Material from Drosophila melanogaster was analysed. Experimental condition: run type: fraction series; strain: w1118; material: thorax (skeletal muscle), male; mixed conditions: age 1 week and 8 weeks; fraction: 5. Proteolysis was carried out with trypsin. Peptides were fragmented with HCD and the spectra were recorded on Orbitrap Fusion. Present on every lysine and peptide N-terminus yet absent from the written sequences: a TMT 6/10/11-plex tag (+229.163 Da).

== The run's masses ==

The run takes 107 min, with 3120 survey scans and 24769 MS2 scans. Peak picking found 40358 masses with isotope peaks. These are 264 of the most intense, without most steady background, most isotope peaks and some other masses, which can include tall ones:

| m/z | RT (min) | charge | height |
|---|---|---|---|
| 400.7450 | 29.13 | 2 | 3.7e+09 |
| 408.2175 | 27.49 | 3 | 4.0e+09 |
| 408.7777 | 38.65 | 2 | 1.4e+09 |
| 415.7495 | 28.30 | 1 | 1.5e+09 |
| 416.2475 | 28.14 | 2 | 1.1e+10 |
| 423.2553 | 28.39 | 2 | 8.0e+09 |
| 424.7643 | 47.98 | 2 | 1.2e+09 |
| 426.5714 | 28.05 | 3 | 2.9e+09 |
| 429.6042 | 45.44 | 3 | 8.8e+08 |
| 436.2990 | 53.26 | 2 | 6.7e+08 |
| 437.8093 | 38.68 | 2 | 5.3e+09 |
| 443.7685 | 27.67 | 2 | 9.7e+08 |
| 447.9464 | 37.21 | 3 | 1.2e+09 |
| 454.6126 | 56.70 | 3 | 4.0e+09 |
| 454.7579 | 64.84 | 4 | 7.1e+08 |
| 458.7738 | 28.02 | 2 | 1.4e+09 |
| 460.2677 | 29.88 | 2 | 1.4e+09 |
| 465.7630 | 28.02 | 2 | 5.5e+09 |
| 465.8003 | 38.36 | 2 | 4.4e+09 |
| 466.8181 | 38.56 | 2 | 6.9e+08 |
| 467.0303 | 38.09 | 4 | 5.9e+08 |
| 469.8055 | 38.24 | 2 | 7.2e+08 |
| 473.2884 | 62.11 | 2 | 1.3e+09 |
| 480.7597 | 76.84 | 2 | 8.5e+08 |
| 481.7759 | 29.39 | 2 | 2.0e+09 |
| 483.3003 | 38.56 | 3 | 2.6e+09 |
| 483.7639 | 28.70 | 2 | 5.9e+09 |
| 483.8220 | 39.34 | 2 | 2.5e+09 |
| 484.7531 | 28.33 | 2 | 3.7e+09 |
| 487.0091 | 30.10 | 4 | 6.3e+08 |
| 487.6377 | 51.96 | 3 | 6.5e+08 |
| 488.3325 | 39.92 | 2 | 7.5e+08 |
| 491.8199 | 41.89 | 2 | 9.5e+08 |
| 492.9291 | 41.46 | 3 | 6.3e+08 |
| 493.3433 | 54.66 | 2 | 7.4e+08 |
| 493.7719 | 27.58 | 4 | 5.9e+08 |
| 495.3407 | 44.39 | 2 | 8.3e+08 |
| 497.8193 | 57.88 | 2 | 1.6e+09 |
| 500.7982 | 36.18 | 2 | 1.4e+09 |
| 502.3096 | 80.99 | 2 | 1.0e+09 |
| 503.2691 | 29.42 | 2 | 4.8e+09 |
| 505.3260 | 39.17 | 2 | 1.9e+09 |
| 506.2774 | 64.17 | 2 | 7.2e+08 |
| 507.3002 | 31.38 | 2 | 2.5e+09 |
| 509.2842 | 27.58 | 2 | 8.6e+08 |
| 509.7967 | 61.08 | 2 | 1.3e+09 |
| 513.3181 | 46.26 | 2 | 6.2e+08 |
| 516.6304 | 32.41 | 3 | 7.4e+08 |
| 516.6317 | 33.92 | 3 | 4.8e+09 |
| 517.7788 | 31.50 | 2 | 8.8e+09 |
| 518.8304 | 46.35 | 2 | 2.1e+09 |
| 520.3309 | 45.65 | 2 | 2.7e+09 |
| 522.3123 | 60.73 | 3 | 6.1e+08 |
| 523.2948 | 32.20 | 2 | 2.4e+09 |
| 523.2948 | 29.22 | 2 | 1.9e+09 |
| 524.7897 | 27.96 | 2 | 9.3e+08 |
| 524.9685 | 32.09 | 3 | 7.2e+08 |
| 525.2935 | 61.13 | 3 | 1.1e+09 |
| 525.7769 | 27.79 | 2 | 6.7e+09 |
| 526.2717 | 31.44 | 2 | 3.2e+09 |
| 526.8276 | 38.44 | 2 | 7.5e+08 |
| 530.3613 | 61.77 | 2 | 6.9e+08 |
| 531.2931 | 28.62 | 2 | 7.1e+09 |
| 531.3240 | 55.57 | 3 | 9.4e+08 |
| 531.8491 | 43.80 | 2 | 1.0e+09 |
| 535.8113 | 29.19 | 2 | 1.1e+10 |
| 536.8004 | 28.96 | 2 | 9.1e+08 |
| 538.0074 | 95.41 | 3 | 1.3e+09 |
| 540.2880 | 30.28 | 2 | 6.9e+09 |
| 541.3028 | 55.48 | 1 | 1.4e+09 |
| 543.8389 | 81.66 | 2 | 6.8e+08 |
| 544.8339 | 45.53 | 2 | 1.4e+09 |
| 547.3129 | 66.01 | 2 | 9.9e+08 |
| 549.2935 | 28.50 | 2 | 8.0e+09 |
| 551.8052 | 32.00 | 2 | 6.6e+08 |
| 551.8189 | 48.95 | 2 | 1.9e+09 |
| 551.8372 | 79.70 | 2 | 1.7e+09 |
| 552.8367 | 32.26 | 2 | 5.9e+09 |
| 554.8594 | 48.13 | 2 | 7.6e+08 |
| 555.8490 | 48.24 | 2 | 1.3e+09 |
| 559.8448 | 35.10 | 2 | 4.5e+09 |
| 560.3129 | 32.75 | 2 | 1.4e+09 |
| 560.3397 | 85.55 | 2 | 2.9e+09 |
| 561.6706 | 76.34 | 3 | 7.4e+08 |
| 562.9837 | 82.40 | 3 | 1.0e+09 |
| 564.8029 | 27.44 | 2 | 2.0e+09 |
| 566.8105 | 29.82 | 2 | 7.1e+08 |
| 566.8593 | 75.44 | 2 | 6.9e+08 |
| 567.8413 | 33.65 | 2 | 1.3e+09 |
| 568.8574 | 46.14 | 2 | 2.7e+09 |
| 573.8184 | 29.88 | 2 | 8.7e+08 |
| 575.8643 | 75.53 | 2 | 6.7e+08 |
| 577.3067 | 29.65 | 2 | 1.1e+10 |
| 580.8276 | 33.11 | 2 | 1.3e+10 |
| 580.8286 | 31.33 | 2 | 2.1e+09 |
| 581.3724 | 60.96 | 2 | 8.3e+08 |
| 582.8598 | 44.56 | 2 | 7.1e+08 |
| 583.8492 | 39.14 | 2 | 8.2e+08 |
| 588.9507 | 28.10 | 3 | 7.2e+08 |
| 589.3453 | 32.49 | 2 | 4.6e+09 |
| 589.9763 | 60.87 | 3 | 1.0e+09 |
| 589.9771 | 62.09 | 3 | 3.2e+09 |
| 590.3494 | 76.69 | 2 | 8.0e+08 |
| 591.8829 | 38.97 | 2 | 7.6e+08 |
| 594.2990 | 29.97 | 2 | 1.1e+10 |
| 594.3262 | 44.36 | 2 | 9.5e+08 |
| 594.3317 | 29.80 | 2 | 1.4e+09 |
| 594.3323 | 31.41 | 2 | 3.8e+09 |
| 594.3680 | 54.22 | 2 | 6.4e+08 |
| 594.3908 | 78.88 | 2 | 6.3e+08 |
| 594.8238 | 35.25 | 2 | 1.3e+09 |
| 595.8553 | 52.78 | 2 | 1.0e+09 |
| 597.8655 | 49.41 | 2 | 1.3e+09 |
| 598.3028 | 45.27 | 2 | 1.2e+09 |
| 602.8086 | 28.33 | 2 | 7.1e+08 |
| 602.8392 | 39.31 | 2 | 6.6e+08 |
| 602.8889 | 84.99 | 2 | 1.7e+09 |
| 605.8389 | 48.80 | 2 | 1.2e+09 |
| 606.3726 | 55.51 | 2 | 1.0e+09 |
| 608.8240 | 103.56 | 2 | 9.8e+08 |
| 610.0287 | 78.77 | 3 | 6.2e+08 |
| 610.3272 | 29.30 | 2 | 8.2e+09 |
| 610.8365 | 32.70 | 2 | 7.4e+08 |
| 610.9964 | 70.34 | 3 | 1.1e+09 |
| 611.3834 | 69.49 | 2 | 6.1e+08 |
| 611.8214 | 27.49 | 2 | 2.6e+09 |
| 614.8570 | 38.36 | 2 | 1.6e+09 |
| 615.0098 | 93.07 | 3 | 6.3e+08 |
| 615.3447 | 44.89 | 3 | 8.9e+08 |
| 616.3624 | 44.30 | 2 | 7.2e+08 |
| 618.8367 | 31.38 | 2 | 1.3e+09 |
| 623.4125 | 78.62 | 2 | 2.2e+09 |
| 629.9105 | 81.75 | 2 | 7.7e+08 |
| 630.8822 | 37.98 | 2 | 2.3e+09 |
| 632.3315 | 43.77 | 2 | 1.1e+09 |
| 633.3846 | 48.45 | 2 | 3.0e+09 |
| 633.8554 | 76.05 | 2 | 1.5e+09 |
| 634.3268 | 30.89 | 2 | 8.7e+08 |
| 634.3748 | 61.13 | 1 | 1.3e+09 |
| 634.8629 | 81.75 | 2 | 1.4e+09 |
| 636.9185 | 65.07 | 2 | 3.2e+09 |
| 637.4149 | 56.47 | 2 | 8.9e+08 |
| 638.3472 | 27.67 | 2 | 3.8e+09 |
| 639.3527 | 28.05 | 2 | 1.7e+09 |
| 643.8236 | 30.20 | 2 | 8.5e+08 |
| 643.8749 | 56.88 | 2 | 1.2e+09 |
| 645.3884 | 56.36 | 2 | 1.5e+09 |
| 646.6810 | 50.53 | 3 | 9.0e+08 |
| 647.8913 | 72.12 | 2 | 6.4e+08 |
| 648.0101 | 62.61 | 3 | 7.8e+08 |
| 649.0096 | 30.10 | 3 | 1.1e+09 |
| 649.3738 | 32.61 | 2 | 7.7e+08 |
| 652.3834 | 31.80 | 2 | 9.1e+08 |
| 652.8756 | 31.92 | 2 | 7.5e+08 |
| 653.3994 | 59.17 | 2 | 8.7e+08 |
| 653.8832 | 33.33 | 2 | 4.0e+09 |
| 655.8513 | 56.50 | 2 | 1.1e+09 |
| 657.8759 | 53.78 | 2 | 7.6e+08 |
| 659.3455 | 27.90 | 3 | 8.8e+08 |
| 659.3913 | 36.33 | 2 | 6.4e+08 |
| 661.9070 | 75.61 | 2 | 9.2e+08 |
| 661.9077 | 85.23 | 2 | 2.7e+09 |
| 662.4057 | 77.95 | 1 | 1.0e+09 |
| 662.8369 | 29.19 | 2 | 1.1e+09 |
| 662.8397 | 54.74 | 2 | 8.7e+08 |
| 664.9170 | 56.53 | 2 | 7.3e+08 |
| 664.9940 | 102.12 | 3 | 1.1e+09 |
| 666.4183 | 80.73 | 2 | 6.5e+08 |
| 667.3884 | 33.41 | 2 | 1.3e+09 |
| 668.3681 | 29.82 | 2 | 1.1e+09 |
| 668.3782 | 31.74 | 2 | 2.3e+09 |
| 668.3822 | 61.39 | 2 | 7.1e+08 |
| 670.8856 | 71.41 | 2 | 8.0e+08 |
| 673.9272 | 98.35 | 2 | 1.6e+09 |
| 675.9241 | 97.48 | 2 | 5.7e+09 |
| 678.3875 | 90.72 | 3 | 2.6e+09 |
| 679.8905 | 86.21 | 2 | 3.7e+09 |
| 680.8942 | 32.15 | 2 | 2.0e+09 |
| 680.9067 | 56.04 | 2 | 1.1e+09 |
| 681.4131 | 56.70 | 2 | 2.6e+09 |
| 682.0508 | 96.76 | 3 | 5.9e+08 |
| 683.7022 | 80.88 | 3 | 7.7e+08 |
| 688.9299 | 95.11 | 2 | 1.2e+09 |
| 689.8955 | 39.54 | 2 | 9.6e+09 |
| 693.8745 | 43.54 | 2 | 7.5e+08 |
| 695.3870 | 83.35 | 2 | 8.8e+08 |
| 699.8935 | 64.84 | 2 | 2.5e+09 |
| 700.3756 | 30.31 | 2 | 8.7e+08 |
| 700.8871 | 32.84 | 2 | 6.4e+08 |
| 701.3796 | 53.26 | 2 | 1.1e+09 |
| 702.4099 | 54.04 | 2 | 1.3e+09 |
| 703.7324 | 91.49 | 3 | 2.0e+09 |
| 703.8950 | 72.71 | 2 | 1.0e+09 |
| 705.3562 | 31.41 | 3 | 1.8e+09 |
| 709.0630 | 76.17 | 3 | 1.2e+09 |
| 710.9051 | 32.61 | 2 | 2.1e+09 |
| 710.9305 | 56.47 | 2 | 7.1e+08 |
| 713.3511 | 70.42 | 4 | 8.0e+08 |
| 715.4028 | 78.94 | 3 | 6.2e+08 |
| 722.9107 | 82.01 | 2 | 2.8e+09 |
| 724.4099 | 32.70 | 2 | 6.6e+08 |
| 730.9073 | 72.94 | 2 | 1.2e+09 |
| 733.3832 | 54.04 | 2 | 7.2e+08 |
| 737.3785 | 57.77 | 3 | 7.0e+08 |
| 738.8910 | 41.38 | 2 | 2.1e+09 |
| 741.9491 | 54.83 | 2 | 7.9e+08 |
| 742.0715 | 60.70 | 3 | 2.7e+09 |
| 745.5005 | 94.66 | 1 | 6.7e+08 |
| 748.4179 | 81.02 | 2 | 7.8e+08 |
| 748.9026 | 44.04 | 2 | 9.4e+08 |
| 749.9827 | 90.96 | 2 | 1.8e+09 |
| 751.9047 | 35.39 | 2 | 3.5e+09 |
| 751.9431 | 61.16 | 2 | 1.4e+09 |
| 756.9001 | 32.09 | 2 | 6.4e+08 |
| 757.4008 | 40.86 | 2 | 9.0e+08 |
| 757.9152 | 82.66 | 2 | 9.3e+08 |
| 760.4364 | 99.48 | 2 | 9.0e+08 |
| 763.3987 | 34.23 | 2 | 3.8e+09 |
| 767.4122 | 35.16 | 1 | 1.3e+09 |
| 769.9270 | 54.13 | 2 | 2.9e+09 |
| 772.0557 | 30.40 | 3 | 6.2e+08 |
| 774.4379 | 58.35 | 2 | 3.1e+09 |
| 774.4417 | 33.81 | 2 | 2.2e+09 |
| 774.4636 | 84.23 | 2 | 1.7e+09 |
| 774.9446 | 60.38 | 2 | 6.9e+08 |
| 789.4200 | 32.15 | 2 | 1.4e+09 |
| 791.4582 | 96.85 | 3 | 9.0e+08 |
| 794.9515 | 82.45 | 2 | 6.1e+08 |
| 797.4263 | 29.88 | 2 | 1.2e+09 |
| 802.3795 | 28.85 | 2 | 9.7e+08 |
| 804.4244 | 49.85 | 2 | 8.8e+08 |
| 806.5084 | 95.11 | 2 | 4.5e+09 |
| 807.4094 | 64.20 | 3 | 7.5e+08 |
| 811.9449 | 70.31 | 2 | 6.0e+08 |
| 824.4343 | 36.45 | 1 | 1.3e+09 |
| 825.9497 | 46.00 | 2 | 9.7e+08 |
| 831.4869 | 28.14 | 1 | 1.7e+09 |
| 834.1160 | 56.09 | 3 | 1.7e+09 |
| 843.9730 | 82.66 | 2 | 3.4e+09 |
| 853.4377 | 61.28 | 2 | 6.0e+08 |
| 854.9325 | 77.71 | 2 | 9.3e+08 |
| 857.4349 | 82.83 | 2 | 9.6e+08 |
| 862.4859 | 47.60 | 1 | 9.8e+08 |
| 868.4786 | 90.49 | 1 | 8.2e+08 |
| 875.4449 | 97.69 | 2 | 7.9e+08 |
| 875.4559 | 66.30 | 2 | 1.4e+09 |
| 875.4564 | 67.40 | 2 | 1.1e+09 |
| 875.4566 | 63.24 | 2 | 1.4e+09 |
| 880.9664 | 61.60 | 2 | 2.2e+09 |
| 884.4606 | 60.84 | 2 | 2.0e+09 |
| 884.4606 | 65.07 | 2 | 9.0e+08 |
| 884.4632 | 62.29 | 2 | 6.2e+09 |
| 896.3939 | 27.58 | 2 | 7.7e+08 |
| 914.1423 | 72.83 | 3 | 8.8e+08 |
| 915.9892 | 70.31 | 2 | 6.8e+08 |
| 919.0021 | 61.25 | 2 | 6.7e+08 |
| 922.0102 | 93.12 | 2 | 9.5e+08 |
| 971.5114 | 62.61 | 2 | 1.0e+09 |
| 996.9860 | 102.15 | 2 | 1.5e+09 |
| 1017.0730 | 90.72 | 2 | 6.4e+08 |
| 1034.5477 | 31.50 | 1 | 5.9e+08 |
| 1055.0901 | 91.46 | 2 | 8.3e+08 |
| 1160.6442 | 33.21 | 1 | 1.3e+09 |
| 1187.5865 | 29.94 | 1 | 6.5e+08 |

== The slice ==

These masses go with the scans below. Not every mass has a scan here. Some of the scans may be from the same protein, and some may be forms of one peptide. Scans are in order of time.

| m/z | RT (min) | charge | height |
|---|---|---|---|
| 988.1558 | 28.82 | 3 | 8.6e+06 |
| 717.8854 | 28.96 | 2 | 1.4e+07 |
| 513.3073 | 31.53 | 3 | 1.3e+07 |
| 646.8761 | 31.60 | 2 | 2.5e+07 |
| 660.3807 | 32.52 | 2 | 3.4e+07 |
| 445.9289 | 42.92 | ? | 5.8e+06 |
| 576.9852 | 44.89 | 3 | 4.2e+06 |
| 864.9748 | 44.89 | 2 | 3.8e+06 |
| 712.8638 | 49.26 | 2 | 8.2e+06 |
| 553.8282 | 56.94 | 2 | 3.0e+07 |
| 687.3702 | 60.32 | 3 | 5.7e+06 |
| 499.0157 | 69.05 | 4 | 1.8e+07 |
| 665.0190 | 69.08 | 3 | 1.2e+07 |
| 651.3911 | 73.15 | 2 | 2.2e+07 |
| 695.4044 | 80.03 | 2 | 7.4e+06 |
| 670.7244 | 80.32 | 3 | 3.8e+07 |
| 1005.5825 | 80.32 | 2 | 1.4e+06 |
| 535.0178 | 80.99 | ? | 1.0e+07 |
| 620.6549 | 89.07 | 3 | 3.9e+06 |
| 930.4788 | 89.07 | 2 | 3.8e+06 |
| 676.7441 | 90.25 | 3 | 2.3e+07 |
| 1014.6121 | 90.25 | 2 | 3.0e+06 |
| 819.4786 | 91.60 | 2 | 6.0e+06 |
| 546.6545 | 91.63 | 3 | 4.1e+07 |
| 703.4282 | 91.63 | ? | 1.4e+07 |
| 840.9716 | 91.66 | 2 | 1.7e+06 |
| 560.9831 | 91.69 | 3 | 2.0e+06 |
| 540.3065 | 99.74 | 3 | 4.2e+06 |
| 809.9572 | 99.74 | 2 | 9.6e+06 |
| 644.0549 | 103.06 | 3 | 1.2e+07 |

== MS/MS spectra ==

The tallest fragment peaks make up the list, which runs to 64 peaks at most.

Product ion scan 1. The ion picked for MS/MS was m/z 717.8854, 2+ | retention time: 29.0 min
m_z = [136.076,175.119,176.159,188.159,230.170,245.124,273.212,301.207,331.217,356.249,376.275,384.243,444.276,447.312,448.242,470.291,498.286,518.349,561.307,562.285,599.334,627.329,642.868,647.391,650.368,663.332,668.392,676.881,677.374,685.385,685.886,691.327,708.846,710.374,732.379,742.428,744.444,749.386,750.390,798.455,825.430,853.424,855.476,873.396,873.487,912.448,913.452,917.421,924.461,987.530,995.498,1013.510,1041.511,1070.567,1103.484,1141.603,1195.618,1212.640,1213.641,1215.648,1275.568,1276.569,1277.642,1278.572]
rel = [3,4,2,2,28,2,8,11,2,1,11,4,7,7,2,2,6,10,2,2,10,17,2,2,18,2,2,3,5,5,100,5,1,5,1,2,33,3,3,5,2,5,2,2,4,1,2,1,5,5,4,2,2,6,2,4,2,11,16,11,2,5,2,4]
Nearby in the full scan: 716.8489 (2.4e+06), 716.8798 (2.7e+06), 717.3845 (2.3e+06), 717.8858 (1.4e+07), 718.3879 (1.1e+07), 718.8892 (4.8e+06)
Interpreted peaks: y1 376.275; y2 447.312; y3 518.349; y4 647.391; y5 744.444; y6 873.487; y7 987.530; b1 301.207; b2 448.242; b3 562.285; b4 691.327; b6 917.421; y6-H2O 855.476; y8-CH4SO 1070.567; b2-CH4SO 384.243; b3-CH4SO 498.286; b4-CH4SO 627.329; b6-CH4SO 853.424; b7-CH4SO 924.461; b8-CH4SO 995.498; a1 273.212; a4 663.332; prec-CH4SO 2+ 685.886; tag ion 230.170
ID: AM(ox)NEPEAAK
ID confidence: confident
Other possibilities: none found
From: Dynein axonemal assembly factor 1 homolog (sds22, Q9U3W5)

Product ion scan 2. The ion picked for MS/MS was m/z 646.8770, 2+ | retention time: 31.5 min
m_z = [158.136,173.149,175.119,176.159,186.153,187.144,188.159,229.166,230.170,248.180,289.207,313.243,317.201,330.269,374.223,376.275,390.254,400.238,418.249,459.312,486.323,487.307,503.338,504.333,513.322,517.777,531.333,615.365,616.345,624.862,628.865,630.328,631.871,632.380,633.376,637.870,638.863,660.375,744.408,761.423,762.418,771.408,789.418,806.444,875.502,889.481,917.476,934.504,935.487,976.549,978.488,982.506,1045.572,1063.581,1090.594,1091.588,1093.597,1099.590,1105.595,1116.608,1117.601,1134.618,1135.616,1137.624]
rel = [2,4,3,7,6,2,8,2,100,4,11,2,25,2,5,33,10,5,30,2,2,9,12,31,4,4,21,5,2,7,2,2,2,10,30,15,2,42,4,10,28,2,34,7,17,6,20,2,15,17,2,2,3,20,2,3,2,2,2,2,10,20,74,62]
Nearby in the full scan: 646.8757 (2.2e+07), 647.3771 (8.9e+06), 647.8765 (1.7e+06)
Interpreted peaks: y1 376.275; y2 504.333; y3 633.376; y4 762.418; y5 875.502; y6 976.549; b1 317.201; b2 418.249; b3 531.333; b4 660.375; b5 789.418; b6 917.476; y2-H2O 486.323; y2-NH3 487.307; y3-H2O 615.365; y3-NH3 616.345; y4-H2O 744.408; b2-H2O 400.238; b3-H2O 513.322; b5-H2O 771.408; a1 289.207; a2 390.254; a3 503.338; a4 632.380; a5 761.423; a6 889.481; prec-H2O 2+ 637.870; tag ion 230.170
ID: STLEEQK
ID confidence: confident
Other possibilities: none found
From: Coatomer subunit alpha (alphaCOP, O77285)

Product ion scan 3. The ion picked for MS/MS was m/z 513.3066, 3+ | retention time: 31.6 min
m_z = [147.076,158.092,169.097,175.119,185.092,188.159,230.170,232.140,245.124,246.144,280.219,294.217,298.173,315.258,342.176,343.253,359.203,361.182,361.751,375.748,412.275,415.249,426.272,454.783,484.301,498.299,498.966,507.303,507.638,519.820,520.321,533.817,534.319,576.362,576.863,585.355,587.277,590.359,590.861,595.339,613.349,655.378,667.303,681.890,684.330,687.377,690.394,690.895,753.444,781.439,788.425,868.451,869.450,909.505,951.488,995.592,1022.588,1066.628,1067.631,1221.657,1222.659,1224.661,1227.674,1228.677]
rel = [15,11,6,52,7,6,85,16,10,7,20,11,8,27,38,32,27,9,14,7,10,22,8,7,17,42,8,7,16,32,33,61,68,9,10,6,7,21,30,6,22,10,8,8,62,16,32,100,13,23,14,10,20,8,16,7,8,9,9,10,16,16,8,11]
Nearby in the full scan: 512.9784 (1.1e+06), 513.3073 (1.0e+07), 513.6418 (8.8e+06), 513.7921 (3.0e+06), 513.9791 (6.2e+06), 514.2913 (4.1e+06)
Interpreted peaks: y1 175.119; y3 359.203; y7 687.377; y8 788.425; y9 951.488; b1 2+ 294.217; b2 2+ 375.748; b3 2+ 426.272; b4 2+ 454.783; b5 995.592; b5 2+ 498.299; b6 1066.628; b6 2+ 533.817; b7 2+ 590.359; y1-NH3 158.092; y2-NH3 245.124; y3-NH3 342.176; prec-H2O 3+ 507.303; IPS internal 298.173; tag ion 230.170; b6 2+ 13C 534.319; b7 2+ 13C 590.861; b6 13C 1067.631
ID: KYTGSAIPSR
ID confidence: confident
Other possibilities: none found
From: Uncharacterized protein, isoform O (CG6108, M9PDE7)

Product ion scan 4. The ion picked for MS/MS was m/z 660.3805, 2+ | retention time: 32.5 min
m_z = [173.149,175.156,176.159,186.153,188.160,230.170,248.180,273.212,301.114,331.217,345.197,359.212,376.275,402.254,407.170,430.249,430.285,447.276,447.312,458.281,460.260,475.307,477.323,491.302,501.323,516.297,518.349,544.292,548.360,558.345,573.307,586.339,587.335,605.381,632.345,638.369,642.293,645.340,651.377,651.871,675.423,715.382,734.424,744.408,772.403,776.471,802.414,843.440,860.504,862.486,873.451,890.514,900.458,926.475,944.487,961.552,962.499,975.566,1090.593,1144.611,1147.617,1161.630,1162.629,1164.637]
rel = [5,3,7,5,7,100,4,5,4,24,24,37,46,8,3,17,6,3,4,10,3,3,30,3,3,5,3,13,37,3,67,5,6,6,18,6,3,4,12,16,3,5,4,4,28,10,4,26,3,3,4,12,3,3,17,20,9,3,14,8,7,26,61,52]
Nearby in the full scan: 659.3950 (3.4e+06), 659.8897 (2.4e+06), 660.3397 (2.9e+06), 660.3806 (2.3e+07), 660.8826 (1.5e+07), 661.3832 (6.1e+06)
Interpreted peaks: y1 376.275; y2 447.312; y3 518.349; y4 605.381; y5 734.424; y6 862.486; y7 975.566; b1 345.197; b2 458.281; b3 586.339; b4 715.382; b5 802.414; b6 873.451; b7 944.487; y3-NH3 501.323; b7-H2O 926.475; a2 430.285; a3 558.345; prec-H2O 2+ 651.377; prec-NH3 2+ 651.871; tag ion 230.170
ID: DLQESAAK
ID confidence: confident
Other possibilities: none found
From: LD40944p (anon-WO0140519.201, Q7K4G8)

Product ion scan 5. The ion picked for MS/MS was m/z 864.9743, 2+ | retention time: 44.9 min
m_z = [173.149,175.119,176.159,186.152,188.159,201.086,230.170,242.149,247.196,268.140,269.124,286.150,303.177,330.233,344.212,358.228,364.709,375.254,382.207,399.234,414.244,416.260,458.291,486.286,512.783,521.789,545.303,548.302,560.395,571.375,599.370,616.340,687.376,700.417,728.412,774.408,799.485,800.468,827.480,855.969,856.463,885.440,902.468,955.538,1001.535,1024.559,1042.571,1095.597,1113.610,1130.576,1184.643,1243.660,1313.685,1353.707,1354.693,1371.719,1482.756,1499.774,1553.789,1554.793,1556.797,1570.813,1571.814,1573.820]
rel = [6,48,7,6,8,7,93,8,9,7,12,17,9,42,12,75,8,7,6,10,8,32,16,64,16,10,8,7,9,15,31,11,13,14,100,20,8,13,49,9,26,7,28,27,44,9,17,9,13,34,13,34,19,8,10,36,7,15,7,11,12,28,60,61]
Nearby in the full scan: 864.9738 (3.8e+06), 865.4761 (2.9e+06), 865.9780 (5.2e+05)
Interpreted peaks: y1 175.119; y2 303.177; y3 416.260; y4 545.303; y5 616.340; y6 687.376; y7 774.408; y8 902.468; y9 1001.535; y10 1130.576; y11 1243.660; y12 1371.719; b1 358.228; b2 486.286; b3 599.370; b4 728.412; b5 827.480; b6 955.538; b7 1042.571; b8 1113.610; b9 1184.643; b10 1313.685; y2-NH3 286.150; y3-NH3 399.234; y8-NH3 885.440; y12-H2O 1353.707; y12-NH3 1354.693; b7-H2O 1024.559; b8-H2O 1095.597; a1 330.233; a2 458.291; a3 571.375; a4 700.417; a5 799.485; prec-H2O 2+ 855.969; prec-NH3 2+ 856.463; AE internal 201.086; QL internal 242.149; tag ion 230.170
ID: QQLEVQSAAELQR
ID confidence: confident
Other possibilities: none found
From: Uncharacterized protein, isoform K (CG6448, M9PDE6)

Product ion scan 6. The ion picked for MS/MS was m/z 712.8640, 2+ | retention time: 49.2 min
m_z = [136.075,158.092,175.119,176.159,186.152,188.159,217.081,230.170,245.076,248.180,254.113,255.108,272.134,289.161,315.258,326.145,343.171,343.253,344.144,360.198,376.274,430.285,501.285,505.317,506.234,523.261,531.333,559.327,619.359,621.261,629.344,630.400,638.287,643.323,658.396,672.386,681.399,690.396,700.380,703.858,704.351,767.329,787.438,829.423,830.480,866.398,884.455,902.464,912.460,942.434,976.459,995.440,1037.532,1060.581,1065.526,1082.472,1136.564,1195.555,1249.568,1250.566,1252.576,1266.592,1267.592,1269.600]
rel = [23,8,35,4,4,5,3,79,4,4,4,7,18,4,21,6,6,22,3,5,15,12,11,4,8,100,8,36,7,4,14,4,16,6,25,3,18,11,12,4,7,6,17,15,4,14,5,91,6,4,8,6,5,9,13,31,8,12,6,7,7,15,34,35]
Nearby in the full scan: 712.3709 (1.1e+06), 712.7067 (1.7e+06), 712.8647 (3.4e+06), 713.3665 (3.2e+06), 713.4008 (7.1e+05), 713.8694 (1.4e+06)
Interpreted peaks: y1 175.119; y2 289.161; y3 360.198; y4 523.261; y5 638.287; y6 767.329; y7 866.398; y8 995.440; y9 1082.472; b1 343.253; b2 430.285; b3 559.327; b4 658.396; b5 787.438; b6 902.464; b7 1065.526; b8 1136.564; y1-NH3 158.092; y2-NH3 272.134; y3-NH3 343.171; y4-NH3 506.234; y5-NH3 621.261; b6-H2O 884.455; a1 315.258; a3 531.333; a4 630.400; a7 1037.532; prec-H2O 2+ 703.858; prec-NH3 2+ 704.351; SE internal 217.081; ED internal 245.076; VED internal 344.144; immonium Y 136.075; tag ion 230.170
ID: LSEVEDYANR
ID confidence: confident
Other possibilities: none found
From: Gamma-soluble NSF attachment protein (gammaSnap2, Q9VH25)

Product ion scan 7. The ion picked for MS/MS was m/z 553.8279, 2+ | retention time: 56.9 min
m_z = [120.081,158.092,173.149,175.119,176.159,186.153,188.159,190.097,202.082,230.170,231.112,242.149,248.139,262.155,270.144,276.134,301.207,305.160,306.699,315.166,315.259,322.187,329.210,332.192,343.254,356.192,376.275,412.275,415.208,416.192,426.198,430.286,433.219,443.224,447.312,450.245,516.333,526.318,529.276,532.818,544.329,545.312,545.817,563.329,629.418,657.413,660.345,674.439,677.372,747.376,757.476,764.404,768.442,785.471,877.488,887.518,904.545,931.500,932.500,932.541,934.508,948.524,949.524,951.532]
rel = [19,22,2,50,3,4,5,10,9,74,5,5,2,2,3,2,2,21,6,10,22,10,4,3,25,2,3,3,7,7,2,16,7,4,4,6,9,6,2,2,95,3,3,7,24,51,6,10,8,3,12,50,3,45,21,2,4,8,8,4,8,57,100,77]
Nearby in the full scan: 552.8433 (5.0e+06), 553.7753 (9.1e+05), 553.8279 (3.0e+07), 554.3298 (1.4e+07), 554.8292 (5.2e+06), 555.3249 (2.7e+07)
Interpreted peaks: y1 175.119; y2 322.187; y3 450.245; y4 563.329; y5 677.372; y6 764.404; b1 343.254; b2 430.286; b3 544.329; b4 657.413; b5 785.471; b6 932.541; y1-NH3 158.092; y2-NH3 305.160; y3-NH3 433.219; y5-NH3 660.345; y6-NH3 747.376; b2-H2O 412.275; b3-H2O 526.318; b5-NH3 768.442; a1 315.259; a3 516.333; a4 629.418; a5 757.476; a6 904.545; prec-NH3 2+ 545.312; SN internal 202.082; LQ internal 242.149; QF-CO internal 248.139; QF internal 276.134; SNL internal 315.166; NLQ internal 356.192; SNLQ internal 443.224; immonium F 120.081; tag ion 230.170; prec-NH3 2+ 13C 545.817
ID: ISNLQFR
ID confidence: confident
Other possibilities: none found
From: Coatomer subunit alpha (alphaCOP, O77285)

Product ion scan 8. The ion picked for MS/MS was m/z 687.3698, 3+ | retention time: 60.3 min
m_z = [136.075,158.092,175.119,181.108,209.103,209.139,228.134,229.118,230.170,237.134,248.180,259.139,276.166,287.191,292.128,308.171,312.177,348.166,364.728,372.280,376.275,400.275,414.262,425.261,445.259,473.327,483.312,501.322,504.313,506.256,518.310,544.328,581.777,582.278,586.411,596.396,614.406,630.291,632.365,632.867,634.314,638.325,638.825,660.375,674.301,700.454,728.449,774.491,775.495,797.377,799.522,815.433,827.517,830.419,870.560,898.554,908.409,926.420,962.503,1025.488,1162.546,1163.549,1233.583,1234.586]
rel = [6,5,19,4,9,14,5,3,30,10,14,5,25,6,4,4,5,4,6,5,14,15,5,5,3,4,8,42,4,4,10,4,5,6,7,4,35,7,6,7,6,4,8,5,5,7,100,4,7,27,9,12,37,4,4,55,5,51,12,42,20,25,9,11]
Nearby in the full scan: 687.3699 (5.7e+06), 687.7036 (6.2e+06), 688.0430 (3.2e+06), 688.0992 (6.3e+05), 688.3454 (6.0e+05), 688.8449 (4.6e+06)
Interpreted peaks: y1 175.119; y2 276.166; y4 506.256; y5 634.314; y6 797.377; y7 926.420; y8 1025.488; y9 1162.546; y9 2+ 581.777; y10 1233.583; b1 287.191; b2 400.275; b3 501.322; b4 614.406; b5 728.449; b6 827.517; b7 898.554; b8 2+ 518.310; b10 2+ 632.365; y1-NH3 158.092; y2-NH3 259.139; y7-H2O 908.409; b3-H2O 483.312; b4-H2O 596.396; a2 372.280; a3 473.327; a4 586.411; a5 700.454; a6 799.522; a7 870.560; AH-CO internal 181.108; AH internal 209.103; HV-CO internal 209.139; IN internal 228.134; VE internal 229.118; HV internal 237.134; YQ internal 292.128; VAH internal 308.171; immonium Y 136.075; tag ion 230.170; y9 2+ 13C 582.278; b10 2+ 13C 632.867; y9 13C 1163.549; y10 13C 1234.586
ID: GITINVAHVEYQTETR
ID confidence: confident
Other possibilities: none found
From: Elongation factor Tu (EfTuM, Q86NS6)

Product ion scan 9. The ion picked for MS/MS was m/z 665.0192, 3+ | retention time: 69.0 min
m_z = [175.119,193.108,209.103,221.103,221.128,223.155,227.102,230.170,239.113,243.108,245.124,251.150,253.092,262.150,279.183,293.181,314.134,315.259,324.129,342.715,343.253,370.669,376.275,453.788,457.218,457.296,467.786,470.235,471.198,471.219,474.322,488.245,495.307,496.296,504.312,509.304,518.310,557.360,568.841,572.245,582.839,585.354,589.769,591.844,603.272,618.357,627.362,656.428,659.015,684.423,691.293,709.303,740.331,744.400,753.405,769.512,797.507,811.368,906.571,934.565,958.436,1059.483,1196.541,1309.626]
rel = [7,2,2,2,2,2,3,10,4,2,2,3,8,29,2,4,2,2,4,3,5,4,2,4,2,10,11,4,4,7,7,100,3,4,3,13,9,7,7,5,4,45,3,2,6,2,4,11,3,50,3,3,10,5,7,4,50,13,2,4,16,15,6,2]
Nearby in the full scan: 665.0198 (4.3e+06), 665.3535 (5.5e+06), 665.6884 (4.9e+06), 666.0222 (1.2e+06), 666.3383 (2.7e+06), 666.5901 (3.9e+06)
Interpreted peaks: y1 175.119; y2 262.150; y4 488.245; y5 603.272; y6 740.331; y6 2+ 370.669; y7 811.368; y8 958.436; y9 1059.483; y10 1196.541; y11 1309.626; b1 343.253; b2 457.296; b3 585.354; b4 684.423; b5 797.507; b6 934.565; b6 2+ 467.786; b7 2+ 518.310; b8 2+ 591.844; b9 2+ 627.362; b11 2+ 753.405; y2-NH3 245.124; y4-H2O 470.235; y4-NH3 471.219; y10-H2O 2+ 589.769; b7-H2O 2+ 509.304; b8-H2O 2+ 582.839; b9-H2O 2+ 618.357; b11-H2O 2+ 744.400; a1 315.259; a3 557.360; a4 656.428; a5 769.512; a6 906.571; prec-H2O 3+ 659.015; AH internal 209.103; HT-H2O internal 221.103; LH-CO internal 223.155; PE internal 227.102; HT internal 239.113; NQ internal 243.108; LH internal 251.150; HD internal 253.092; PES internal 314.134; AHD internal 324.129; HTFA internal 457.218; FAHD internal 471.198; tag ion 230.170
ID: LNQVLHTFAHDPESR
ID confidence: confident
Other possibilities: none found
From: Uncharacterized protein DmX (Rbcn-3A, Q24593)

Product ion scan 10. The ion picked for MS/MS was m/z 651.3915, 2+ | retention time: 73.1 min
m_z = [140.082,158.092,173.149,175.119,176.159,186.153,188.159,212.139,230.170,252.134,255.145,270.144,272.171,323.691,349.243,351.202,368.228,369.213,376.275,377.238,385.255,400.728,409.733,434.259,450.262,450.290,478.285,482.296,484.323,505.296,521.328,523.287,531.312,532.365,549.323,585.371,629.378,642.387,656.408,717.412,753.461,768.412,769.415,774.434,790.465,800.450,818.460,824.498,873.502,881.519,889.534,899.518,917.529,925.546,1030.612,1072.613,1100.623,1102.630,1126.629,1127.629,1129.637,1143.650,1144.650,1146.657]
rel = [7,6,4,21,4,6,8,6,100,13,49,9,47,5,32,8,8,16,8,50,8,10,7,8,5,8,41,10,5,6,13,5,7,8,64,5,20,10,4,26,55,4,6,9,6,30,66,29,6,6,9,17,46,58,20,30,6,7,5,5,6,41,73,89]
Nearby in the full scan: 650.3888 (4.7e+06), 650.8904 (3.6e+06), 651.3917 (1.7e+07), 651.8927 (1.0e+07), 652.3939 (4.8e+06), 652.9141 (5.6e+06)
Interpreted peaks: y1 175.119; y2 272.171; y3 385.255; y4 484.323; y5 585.371; y6 656.408; y7 753.461; y8 824.498; y9 925.546; b1 377.238; b2 478.285; b3 549.323; b5 717.412; b6 818.460; b7 917.529; b8 1030.612; y1-NH3 158.092; y2-NH3 255.145; y3-NH3 368.228; b3-H2O 531.312; b6-H2O 800.450; b7-H2O 899.518; a1 349.243; a2 450.290; a3 521.328; a6 790.465; a7 889.534; prec-H2O 2+ 642.387; TAP-H2O internal 252.134; TAP internal 270.144; PATV internal 369.213; PATVI internal 482.296; tag ion 230.170
ID: FTAPATVIPR
ID confidence: confident
Other possibilities: none found
From: protein kinase C (Pkcdelta, Q9VYN1)

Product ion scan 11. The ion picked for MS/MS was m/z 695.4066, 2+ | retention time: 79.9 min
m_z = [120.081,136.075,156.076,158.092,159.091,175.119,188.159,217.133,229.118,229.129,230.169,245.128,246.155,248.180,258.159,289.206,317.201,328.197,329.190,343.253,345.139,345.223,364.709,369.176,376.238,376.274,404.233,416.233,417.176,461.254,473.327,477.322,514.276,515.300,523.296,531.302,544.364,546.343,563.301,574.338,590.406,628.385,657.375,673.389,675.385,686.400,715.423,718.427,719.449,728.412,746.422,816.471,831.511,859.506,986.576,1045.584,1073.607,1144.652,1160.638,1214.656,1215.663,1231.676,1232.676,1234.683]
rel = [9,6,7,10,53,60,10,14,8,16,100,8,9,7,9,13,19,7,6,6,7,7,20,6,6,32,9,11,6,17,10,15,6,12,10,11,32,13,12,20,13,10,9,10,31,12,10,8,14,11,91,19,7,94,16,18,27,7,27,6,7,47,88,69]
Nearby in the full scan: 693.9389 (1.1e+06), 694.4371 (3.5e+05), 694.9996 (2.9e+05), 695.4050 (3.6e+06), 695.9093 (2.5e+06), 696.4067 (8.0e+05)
Interpreted peaks: y1 175.119; y2 246.155; y3 345.223; y4 531.302; y6 715.423; y7 816.471; y9 986.576; y10 1073.607; b1 317.201; b2 404.233; b3 461.254; b4 574.338; b5 675.385; b6 746.422; b7 859.506; b8 1045.584; b9 1144.652; y1-NH3 158.092; y2-NH3 229.129; y3-NH3 328.197; y4-NH3 514.276; b5-H2O 657.375; b6-H2O 728.412; a1 289.206; a2 376.238; a4 546.343; a6 718.427; a7 831.511; prec-H2O 2+ 686.400; immonium W 159.091; tag ion 230.169
ID: SSGITAIWVAR
ID confidence: confident
Other possibilities: none found
From: Coatomer subunit alpha (alphaCOP, O77285)

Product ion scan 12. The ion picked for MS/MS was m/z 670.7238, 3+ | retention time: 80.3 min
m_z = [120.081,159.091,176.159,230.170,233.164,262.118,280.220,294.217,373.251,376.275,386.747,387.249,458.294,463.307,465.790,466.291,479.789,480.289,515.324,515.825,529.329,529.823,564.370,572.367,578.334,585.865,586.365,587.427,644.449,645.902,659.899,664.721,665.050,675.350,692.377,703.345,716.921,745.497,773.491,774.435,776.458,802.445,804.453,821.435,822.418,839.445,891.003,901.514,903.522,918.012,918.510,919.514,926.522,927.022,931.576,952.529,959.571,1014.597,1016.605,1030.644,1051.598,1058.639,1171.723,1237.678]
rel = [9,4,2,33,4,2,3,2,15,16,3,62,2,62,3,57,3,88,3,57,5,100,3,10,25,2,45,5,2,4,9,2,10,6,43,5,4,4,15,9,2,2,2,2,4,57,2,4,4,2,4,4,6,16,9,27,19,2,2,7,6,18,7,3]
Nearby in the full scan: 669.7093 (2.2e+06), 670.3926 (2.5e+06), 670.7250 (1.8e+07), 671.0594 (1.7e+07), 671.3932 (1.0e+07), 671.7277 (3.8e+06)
Interpreted peaks: y1 376.275; y2 463.307; y3 578.334; y4 692.377; y5 839.445; y6 952.529; y7 1051.598; y8 1237.678; b1 587.427; b1 2+ 294.217; b2 644.449; b3 773.491; b3 2+ 387.249; b4 959.571; b4 2+ 480.289; b5 1058.639; b5 2+ 529.823; b6 1171.723; b6 2+ 586.365; b7 2+ 659.899; b8 2+ 716.921; b9 2+ 774.435; y4-NH3 675.350; y5-H2O 821.435; y5-NH3 822.418; a3 745.497; a4 931.576; a5 1030.644; prec-H2O 3+ 664.721; prec-NH3 3+ 665.050; FN internal 262.118; immonium F 120.081; immonium W 159.091; tag ion 230.170
ID: KGEWVIFNDSK
ID confidence: confident
Other possibilities: none found
From: Ubiquitin carboxyl-terminal hydrolase (Usp5, Q9VZU7)

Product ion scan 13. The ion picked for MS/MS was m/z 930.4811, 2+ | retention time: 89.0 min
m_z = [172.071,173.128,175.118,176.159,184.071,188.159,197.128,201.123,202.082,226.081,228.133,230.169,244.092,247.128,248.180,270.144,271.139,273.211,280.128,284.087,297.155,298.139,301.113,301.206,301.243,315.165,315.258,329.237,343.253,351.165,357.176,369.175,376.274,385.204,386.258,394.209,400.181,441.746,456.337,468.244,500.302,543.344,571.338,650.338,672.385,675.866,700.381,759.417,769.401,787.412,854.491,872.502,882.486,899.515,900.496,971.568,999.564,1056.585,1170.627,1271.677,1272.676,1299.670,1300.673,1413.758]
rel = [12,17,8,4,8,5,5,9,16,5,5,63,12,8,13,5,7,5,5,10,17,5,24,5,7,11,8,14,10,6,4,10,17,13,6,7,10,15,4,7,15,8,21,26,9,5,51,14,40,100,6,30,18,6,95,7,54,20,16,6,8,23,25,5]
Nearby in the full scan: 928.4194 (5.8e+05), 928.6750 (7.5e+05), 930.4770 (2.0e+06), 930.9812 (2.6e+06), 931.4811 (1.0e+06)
Interpreted peaks: y2 247.128; b1 329.237; b2 386.258; b3 500.302; b4 571.338; b5 700.381; b6 787.412; b7 900.496; b8 999.564; b9 1056.585; b10 1170.627; b11 1299.670; b6-H2O 769.401; b7-H2O 882.486; a1 301.243; a4 543.344; a5 672.385; a6 759.417; a7 872.502; a8 971.568; a11 1271.677; GN internal 172.071; SI-CO internal 173.128; NS-H2O internal 184.071; SI internal 201.123; NS internal 202.082; NE-H2O internal 226.081; IN internal 228.133; NE internal 244.092; VGN internal 271.139; INS-H2O internal 297.155; GNE internal 301.113; INS internal 315.165; NEI internal 357.176; VGNE internal 400.181; tag ion 230.169; a11 13C 1272.676; b11 13C 1300.673
ID: VGNAESIVGNEINSID
ID confidence: confident
Other possibilities: none found
From: Seminal fluid protein (Dmel\CG43319, A0A0B4K6K5)

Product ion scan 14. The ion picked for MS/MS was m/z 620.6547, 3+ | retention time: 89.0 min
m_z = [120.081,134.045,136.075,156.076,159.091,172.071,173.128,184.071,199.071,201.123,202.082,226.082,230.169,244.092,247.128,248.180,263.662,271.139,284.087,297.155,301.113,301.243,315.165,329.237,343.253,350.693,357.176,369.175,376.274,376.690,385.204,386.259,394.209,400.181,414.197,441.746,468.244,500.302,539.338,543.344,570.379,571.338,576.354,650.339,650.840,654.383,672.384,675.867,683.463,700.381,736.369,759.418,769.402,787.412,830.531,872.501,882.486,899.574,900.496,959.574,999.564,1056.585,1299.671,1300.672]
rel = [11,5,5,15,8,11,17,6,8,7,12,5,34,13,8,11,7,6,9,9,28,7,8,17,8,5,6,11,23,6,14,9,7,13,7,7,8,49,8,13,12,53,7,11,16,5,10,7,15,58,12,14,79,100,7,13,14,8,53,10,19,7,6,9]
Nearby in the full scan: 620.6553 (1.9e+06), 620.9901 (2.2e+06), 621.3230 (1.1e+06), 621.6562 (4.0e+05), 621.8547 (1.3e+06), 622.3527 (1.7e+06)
Same neutral mass as scan 13, at another charge and at about the same time. The peaks in common include that scan's b4, b5, b6, b7, b8, b9, b11 and y2.
Interpreted peaks: y1 134.045; y2 247.128; b1 329.237; b2 386.259; b3 500.302; b4 571.338; b5 700.381; b6 787.412; b7 900.496; b8 999.564; b9 1056.585; b11 1299.671; b6-H2O 769.402; b7-H2O 882.486; a1 301.243; a4 543.344; a5 672.384; a6 759.418; a7 872.501; GN internal 172.071; SI-CO internal 173.128; NS-H2O internal 184.071; SI internal 201.123; NS internal 202.082; NE-H2O internal 226.082; NE internal 244.092; VGN internal 271.139; INS-H2O internal 297.155; GNE internal 301.113; INS internal 315.165; NEI internal 357.176; VGNE internal 400.181; GNEI internal 414.197; tag ion 230.169; b11 13C 1300.672
ID: VGNAESIVGNEINSID
ID confidence: confident
Other possibilities: none found
From: Seminal fluid protein (Dmel\CG43319, A0A0B4K6K5)

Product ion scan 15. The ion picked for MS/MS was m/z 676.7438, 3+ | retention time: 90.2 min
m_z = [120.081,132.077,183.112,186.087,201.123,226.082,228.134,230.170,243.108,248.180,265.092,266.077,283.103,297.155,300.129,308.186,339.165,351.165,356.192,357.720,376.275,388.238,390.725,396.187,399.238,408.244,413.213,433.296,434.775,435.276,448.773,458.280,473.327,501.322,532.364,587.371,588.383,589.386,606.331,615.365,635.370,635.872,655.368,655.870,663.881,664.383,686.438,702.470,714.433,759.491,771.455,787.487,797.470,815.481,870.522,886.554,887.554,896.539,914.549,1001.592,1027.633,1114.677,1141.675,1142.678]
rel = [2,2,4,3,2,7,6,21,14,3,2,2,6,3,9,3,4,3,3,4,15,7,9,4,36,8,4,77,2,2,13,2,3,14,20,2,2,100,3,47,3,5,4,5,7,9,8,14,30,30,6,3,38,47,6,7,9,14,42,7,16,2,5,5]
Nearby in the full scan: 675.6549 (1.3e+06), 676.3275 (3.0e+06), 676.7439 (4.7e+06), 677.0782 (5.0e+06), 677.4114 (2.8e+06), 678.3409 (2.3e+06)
Interpreted peaks: y1 376.275; y2 433.296; y3 532.364; y4 589.386; y5 702.470; y6 759.491; y7 887.554; y8 1001.592; y9 1114.677; b2 388.238; b3 501.322; b4 615.365; b5 714.433; b6 815.481; b7 914.549; b8 1027.633; b9 1141.675; y7-NH3 870.522; b6-H2O 797.470; b7-H2O 896.539; a3 473.327; a4 587.371; a5 686.438; a6 787.487; a7 886.554; VT-H2O internal 183.112; QG internal 186.087; VT internal 201.123; LN internal 228.134; NQ internal 243.108; NQG internal 300.129; INQ internal 356.192; INQG internal 413.213; tag ion 230.170; b9 13C 1142.678
ID: GTLNVTVINQGIGVGK
ID confidence: confident
Other possibilities: none found
From: Phosphoacetylglucosamine mutase (nst, Q9VTZ4)

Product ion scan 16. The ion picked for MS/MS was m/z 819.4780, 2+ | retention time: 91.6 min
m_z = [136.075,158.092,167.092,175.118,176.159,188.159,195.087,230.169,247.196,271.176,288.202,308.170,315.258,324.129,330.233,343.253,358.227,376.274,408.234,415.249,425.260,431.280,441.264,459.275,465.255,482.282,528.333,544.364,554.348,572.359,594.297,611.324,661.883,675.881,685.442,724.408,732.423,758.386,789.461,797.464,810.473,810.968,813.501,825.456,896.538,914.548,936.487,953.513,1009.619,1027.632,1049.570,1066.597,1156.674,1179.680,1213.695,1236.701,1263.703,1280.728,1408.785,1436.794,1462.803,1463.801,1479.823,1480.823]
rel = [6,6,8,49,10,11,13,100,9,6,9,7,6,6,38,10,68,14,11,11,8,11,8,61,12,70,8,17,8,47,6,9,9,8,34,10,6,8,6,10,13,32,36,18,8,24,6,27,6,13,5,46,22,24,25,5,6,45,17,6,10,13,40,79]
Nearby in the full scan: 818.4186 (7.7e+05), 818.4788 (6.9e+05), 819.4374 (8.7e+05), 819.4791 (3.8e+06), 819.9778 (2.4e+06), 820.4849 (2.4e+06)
Interpreted peaks: y1 175.118; y2 288.202; y3 425.260; y4 482.282; y5 611.324; y6 724.408; y7 825.456; y8 953.513; y9 1066.597; y10 1179.680; y11 1280.728; b1 358.227; b2 459.275; b3 572.359; b4 685.442; b5 813.501; b6 914.548; b7 1027.632; b8 1156.674; b9 1213.695; b10 2+ 675.881; b11 2+ 732.423; y1-NH3 158.092; y2-NH3 271.176; y3-NH3 408.234; y4-NH3 465.255; y5-NH3 594.297; y8-NH3 936.487; y9-NH3 1049.570; y11-NH3 1263.703; b2-H2O 441.264; b3-H2O 554.348; b6-H2O 896.538; b7-H2O 1009.619; a1 330.233; a2 431.280; a3 544.364; prec-H2O 2+ 810.473; prec-NH3 2+ 810.968; GH-CO internal 167.092; GH internal 195.087; GHL internal 308.170; EGH internal 324.129; tag ion 230.169
ID: QTILQTLEGHLR
ID confidence: confident
Other possibilities: none found
From: Flotillin-2 (Flo2, O61492)

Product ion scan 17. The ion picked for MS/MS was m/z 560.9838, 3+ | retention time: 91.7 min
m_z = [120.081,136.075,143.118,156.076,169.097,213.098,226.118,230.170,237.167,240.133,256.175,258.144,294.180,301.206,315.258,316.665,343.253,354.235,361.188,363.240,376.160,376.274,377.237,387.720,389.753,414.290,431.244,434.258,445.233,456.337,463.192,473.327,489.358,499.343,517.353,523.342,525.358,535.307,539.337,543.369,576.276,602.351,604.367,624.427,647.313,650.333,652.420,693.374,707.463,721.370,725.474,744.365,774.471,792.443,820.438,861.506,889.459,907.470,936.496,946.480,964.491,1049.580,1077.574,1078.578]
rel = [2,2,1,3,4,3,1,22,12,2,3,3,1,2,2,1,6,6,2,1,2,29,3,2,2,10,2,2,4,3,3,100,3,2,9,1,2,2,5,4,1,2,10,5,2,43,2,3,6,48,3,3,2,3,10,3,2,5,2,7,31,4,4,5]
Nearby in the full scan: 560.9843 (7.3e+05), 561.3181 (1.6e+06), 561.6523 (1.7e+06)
Interpreted peaks: y1 376.274; y2 473.327; y2 2+ 237.167; y3 604.367; y5 774.471; y6 861.506; b1 377.237; b2 434.258; b3 535.307; b4 650.333; b5 721.370; b6 820.438; b7 907.470; b8 964.491; b9 1077.574; b7-H2O 889.459; b8-H2O 946.480; a5 693.374; a6 792.443; a8 936.496; a9 1049.580; AVS-H2O internal 240.133; AVS internal 258.144; immonium F 120.081; tag ion 230.170; b9 13C 1078.578
ID: FGTDAVSGLMPK
ID confidence: confident
Other possibilities: none found
From: RILP-like protein homolog (Rilpl, O76878)

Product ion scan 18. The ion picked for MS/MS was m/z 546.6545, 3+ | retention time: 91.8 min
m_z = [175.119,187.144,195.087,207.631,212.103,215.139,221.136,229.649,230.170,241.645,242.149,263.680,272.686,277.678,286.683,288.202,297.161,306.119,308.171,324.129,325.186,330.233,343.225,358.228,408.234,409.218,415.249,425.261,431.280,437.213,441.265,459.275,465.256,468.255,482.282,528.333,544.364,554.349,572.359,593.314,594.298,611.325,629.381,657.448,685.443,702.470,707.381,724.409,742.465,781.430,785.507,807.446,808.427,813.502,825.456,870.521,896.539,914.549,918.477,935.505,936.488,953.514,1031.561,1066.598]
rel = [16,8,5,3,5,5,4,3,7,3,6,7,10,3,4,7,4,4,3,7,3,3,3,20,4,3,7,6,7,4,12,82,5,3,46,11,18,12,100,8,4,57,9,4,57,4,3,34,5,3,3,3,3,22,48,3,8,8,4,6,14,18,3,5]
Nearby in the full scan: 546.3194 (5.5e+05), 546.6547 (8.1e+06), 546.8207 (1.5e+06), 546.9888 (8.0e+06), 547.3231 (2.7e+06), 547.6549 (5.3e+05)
The same neutral mass as scan 16, in a different charge state and at about the same time. Shared peaks include scan 16's y2, y3, y4, y5, y6, y7, y8 and y9.
Interpreted peaks: y1 175.119; y2 288.202; y3 425.261; y4 482.282; y4 2+ 241.645; y5 611.325; y6 724.409; y7 825.456; y8 953.514; y9 1066.598; b1 358.228; b2 459.275; b3 572.359; b4 685.443; b5 813.502; b6 914.549; y3-NH3 408.234; y4-NH3 465.256; y5-H2O 593.314; y5-NH3 594.298; y5-H2O 2+ 297.161; y6-NH3 707.381; y7-H2O 807.446; y7-NH3 808.427; y8-H2O 935.505; y8-NH3 936.488; y8-H2O 2+ 468.255; b2-H2O 441.265; b3-H2O 554.349; b6-H2O 896.539; a1 330.233; a2 431.280; a3 544.364; a4 657.448; a5 785.507; TI-CO internal 187.144; GH internal 195.087; TI internal 215.139; LQ internal 242.149; EGH-H2O internal 306.119; GHL internal 308.171; EGH internal 324.129; LEGH internal 437.213; tag ion 230.170
ID: QTILQTLEGHLR
ID confidence: confident
Other possibilities: none found
From: Flotillin-2 (Flo2, O61492)

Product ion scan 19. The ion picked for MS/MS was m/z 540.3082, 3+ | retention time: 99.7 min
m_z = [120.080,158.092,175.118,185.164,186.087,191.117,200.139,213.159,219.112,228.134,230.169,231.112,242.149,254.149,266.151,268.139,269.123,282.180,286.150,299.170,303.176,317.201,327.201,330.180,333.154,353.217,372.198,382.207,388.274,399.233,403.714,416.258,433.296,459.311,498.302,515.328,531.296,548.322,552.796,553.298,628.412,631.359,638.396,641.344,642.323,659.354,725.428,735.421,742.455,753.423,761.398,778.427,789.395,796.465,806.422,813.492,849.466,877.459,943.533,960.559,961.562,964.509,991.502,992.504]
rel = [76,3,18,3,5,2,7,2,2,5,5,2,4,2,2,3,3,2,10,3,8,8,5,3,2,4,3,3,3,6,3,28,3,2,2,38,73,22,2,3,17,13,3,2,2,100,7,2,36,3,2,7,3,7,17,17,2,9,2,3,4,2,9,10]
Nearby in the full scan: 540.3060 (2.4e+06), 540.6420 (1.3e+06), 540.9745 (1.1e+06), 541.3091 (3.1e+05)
Interpreted peaks: y1 175.118; y2 303.176; y3 416.258; y4 515.328; y5 628.412; y6 742.455; y7 813.492; y8 960.559; b1 317.201; b3 531.296; b4 659.354; b5 806.422; b6 877.459; b7 991.502; y1-NH3 158.092; y2-NH3 286.150; y3-NH3 399.233; y4-NH3 498.302; y6-NH3 725.428; y7-NH3 796.465; y8-NH3 943.533; b4-H2O 641.344; b4-NH3 642.323; b5-NH3 789.395; a2 388.274; a4 631.359; a5 778.427; a6 849.466; LV-CO internal 185.164; AN internal 186.087; FA-CO internal 191.117; NL-CO internal 200.139; LV internal 213.159; FA internal 219.112; NL internal 228.134; LQ internal 242.149; ANL internal 299.170; NLV internal 327.201; FAN internal 333.154; immonium F 120.080; tag ion 230.169; y8 13C 961.562; b7 13C 992.504
ID: SVDQFANLVLQR
ID confidence: confident
Other possibilities: none found
From: U6 snRNA-associated Sm-like protein LSm1 (CG4279, Q4V6R8)

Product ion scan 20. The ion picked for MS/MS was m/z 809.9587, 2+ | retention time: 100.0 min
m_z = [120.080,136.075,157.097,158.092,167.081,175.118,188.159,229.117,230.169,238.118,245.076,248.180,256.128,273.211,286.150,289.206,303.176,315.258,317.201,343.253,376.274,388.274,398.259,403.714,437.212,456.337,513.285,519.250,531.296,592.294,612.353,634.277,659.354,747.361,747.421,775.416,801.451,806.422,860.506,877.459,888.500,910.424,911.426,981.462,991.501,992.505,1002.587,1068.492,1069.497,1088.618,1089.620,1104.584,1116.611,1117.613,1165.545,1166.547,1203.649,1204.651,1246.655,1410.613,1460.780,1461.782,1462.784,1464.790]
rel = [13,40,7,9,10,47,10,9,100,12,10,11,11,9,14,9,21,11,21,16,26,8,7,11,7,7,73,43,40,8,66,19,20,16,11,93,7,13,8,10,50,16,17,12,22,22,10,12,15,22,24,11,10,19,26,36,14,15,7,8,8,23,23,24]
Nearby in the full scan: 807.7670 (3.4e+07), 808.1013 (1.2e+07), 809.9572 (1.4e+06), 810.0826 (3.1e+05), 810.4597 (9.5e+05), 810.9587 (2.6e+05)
The same neutral mass as scan 19, in a different charge state and at about the same time. Shared peaks include that scan's b1, b3, b4, b5, b6, b7, y1 and y2.
Interpreted peaks: y1 175.118; y2 303.176; y9 1088.618; b1 317.201; b3 531.296; b4 659.354; b5 806.422; b6 877.459; b7 991.501; b8 1104.584; b9 1203.649; y1-NH3 158.092; y2-NH3 286.150; b2-H2O 398.259; b3-H2O 513.285; a1 289.206; a2 388.274; prec-NH3 2+ 801.451; immonium F 120.080; tag ion 230.169; b7 13C 992.505; y9 13C 1089.620; b9 13C 1204.651
ID: SVDQFANLVLQR
ID confidence: confident
Other possibilities: none found
From: U6 snRNA-associated Sm-like protein LSm1 (CG4279, Q4V6R8)

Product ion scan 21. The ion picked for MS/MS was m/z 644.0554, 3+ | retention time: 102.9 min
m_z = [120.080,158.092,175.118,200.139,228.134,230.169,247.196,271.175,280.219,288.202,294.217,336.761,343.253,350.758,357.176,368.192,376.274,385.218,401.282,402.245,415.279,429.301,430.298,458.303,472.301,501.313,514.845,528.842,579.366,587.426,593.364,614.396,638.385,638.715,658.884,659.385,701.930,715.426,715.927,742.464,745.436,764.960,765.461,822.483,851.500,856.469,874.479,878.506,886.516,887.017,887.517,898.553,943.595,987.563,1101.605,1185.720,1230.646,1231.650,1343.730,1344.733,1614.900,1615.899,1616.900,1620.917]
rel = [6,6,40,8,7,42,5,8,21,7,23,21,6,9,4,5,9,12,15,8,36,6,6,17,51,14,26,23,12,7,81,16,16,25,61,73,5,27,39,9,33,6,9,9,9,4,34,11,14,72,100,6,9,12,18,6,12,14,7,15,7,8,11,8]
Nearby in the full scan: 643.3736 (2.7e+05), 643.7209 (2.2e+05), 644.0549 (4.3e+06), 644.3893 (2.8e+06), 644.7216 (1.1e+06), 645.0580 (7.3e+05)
Interpreted peaks: y1 175.118; y2 288.202; y3 402.245; y4 501.313; y5 614.396; y6 745.436; y7 874.479; y8 987.563; y9 1101.605; y10 1230.646; y11 1343.730; b1 587.426; b1 2+ 294.217; b2 2+ 350.758; b3 2+ 415.279; b4 943.595; b4 2+ 472.301; b5 2+ 528.842; b6 1185.720; b6 2+ 593.364; b7 2+ 658.884; b8 2+ 715.426; b9 2+ 764.960; y1-NH3 158.092; y2-NH3 271.175; y3-NH3 385.218; y7-H2O 856.469; prec-NH3 3+ 638.385; NI-CO internal 200.139; NI internal 228.134; IEN internal 357.176; tag ion 230.169; prec-NH3 3+ 13C 638.715; b7 2+ 13C 659.385; b8 2+ 13C 715.927; b9 2+ 13C 765.461; y10 13C 1231.650
ID: KIENIEMLVNLR
ID confidence: confident
Other possibilities: none found
From: Dynein axonemal assembly factor 1 homolog (sds22, Q9U3W5)

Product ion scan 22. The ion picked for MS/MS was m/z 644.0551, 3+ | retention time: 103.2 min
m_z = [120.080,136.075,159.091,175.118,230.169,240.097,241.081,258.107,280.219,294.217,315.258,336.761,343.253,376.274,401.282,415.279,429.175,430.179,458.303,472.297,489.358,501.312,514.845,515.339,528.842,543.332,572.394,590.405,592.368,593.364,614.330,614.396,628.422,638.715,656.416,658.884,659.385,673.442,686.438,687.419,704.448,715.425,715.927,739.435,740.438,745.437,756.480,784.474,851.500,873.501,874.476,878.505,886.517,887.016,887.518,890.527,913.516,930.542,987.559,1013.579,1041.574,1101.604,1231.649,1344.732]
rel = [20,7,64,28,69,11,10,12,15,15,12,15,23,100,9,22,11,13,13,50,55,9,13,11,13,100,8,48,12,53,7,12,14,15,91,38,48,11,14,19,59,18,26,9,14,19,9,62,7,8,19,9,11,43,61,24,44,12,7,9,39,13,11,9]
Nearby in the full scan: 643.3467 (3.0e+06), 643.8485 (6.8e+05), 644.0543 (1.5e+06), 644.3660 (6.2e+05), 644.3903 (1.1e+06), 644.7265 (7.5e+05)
The same precursor as scan 21 and at about the same time. Recurring here: that scan's b8 2+, y1, y4, y5, y6, y7, y8 and y9.
Interpreted peaks: y1 175.118; y4 501.312; y5 614.396; y6 745.437; y7 874.476; y8 987.559; y9 1101.604; b1 2+ 294.217; b3 2+ 415.279; b4 2+ 472.297; b5 2+ 528.842; b6 2+ 593.364; b7 2+ 658.884; b8 2+ 715.425; tag ion 230.169; b7 2+ 13C 659.385; b8 2+ 13C 715.927
ID: KIENIEMLVNLR
ID confidence: confident
Other possibilities: none found
From: Dynein axonemal assembly factor 1 homolog (sds22, Q9U3W5)

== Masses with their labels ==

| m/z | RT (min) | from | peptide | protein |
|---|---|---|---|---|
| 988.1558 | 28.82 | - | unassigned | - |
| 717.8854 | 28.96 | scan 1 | AM(ox)NEPEAAK | sds22 |
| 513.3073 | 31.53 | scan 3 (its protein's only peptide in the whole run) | KYTGSAIPSR | Uncharacterized protein, isoform O (M9PDE7) (rests on one peptide) |
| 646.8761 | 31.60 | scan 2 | STLEEQK | alphaCOP |
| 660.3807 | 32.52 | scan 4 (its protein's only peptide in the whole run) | DLQESAAK | LD40944p (Q7K4G8) (rests on one peptide) |
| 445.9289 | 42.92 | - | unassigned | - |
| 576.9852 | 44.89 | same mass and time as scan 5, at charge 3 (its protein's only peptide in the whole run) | QQLEVQSAAELQR | Uncharacterized protein, isoform K (M9PDE6) (rests on one peptide) |
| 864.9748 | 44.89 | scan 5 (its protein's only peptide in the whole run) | QQLEVQSAAELQR | Uncharacterized protein, isoform K (M9PDE6) (rests on one peptide) |
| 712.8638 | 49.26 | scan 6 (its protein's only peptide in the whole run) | LSEVEDYANR | gammaSnap2 (rests on one peptide) |
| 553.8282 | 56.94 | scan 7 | ISNLQFR | alphaCOP |
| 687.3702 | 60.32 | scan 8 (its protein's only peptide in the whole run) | GITINVAHVEYQTETR | EfTuM (rests on one peptide) |
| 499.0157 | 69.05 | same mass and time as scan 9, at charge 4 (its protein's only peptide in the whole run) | LNQVLHTFAHDPESR | Rbcn-3A (rests on one peptide) |
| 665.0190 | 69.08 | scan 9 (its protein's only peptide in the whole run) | LNQVLHTFAHDPESR | Rbcn-3A (rests on one peptide) |
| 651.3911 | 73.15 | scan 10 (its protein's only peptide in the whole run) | FTAPATVIPR | Pkcdelta (rests on one peptide) |
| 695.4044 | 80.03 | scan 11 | SSGITAIWVAR | alphaCOP |
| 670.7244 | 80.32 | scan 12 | KGEWVIFNDSK | Usp5 |
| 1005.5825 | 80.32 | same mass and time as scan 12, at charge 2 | KGEWVIFNDSK | Usp5 |
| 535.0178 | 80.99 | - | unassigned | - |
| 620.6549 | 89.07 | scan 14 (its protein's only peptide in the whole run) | VGNAESIVGNEINSID | Seminal fluid protein (A0A0B4K6K5) (rests on one peptide) |
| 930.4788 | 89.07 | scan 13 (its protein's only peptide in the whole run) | VGNAESIVGNEINSID | Seminal fluid protein (A0A0B4K6K5) (rests on one peptide) |
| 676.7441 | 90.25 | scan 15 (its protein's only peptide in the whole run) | GTLNVTVINQGIGVGK | nst (rests on one peptide) |
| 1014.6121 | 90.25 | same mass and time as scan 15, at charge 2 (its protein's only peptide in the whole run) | GTLNVTVINQGIGVGK | nst (rests on one peptide) |
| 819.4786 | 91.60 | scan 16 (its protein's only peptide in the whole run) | QTILQTLEGHLR | Flo2 (rests on one peptide) |
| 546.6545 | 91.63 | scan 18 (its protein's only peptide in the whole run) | QTILQTLEGHLR | Flo2 (rests on one peptide) |
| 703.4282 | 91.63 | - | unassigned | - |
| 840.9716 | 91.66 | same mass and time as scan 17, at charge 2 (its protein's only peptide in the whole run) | FGTDAVSGLMPK | Rilpl (rests on one peptide) |
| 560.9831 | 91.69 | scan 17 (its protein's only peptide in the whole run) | FGTDAVSGLMPK | Rilpl (rests on one peptide) |
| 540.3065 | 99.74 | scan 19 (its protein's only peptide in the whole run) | SVDQFANLVLQR | U6 snRNA-associated Sm-like protein LSm1 (Q4V6R8) (rests on one peptide) |
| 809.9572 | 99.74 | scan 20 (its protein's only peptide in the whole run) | SVDQFANLVLQR | U6 snRNA-associated Sm-like protein LSm1 (Q4V6R8) (rests on one peptide) |
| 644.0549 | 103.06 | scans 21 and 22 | KIENIEMLVNLR | sds22 |

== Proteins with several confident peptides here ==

- Scans 1, 21 and 22: 2 peptides of Dynein axonemal assembly factor 1 homolog (sds22, Q9U3W5). These scans cover residues 7-15 and 163-174 of its 326 residues.
- Scans 2, 7 and 11: 3 peptides of Coatomer subunit alpha (alphaCOP, O77285). These scans cover residues 413-423, 1086-1092 and 1228-1234 of its 1234 residues.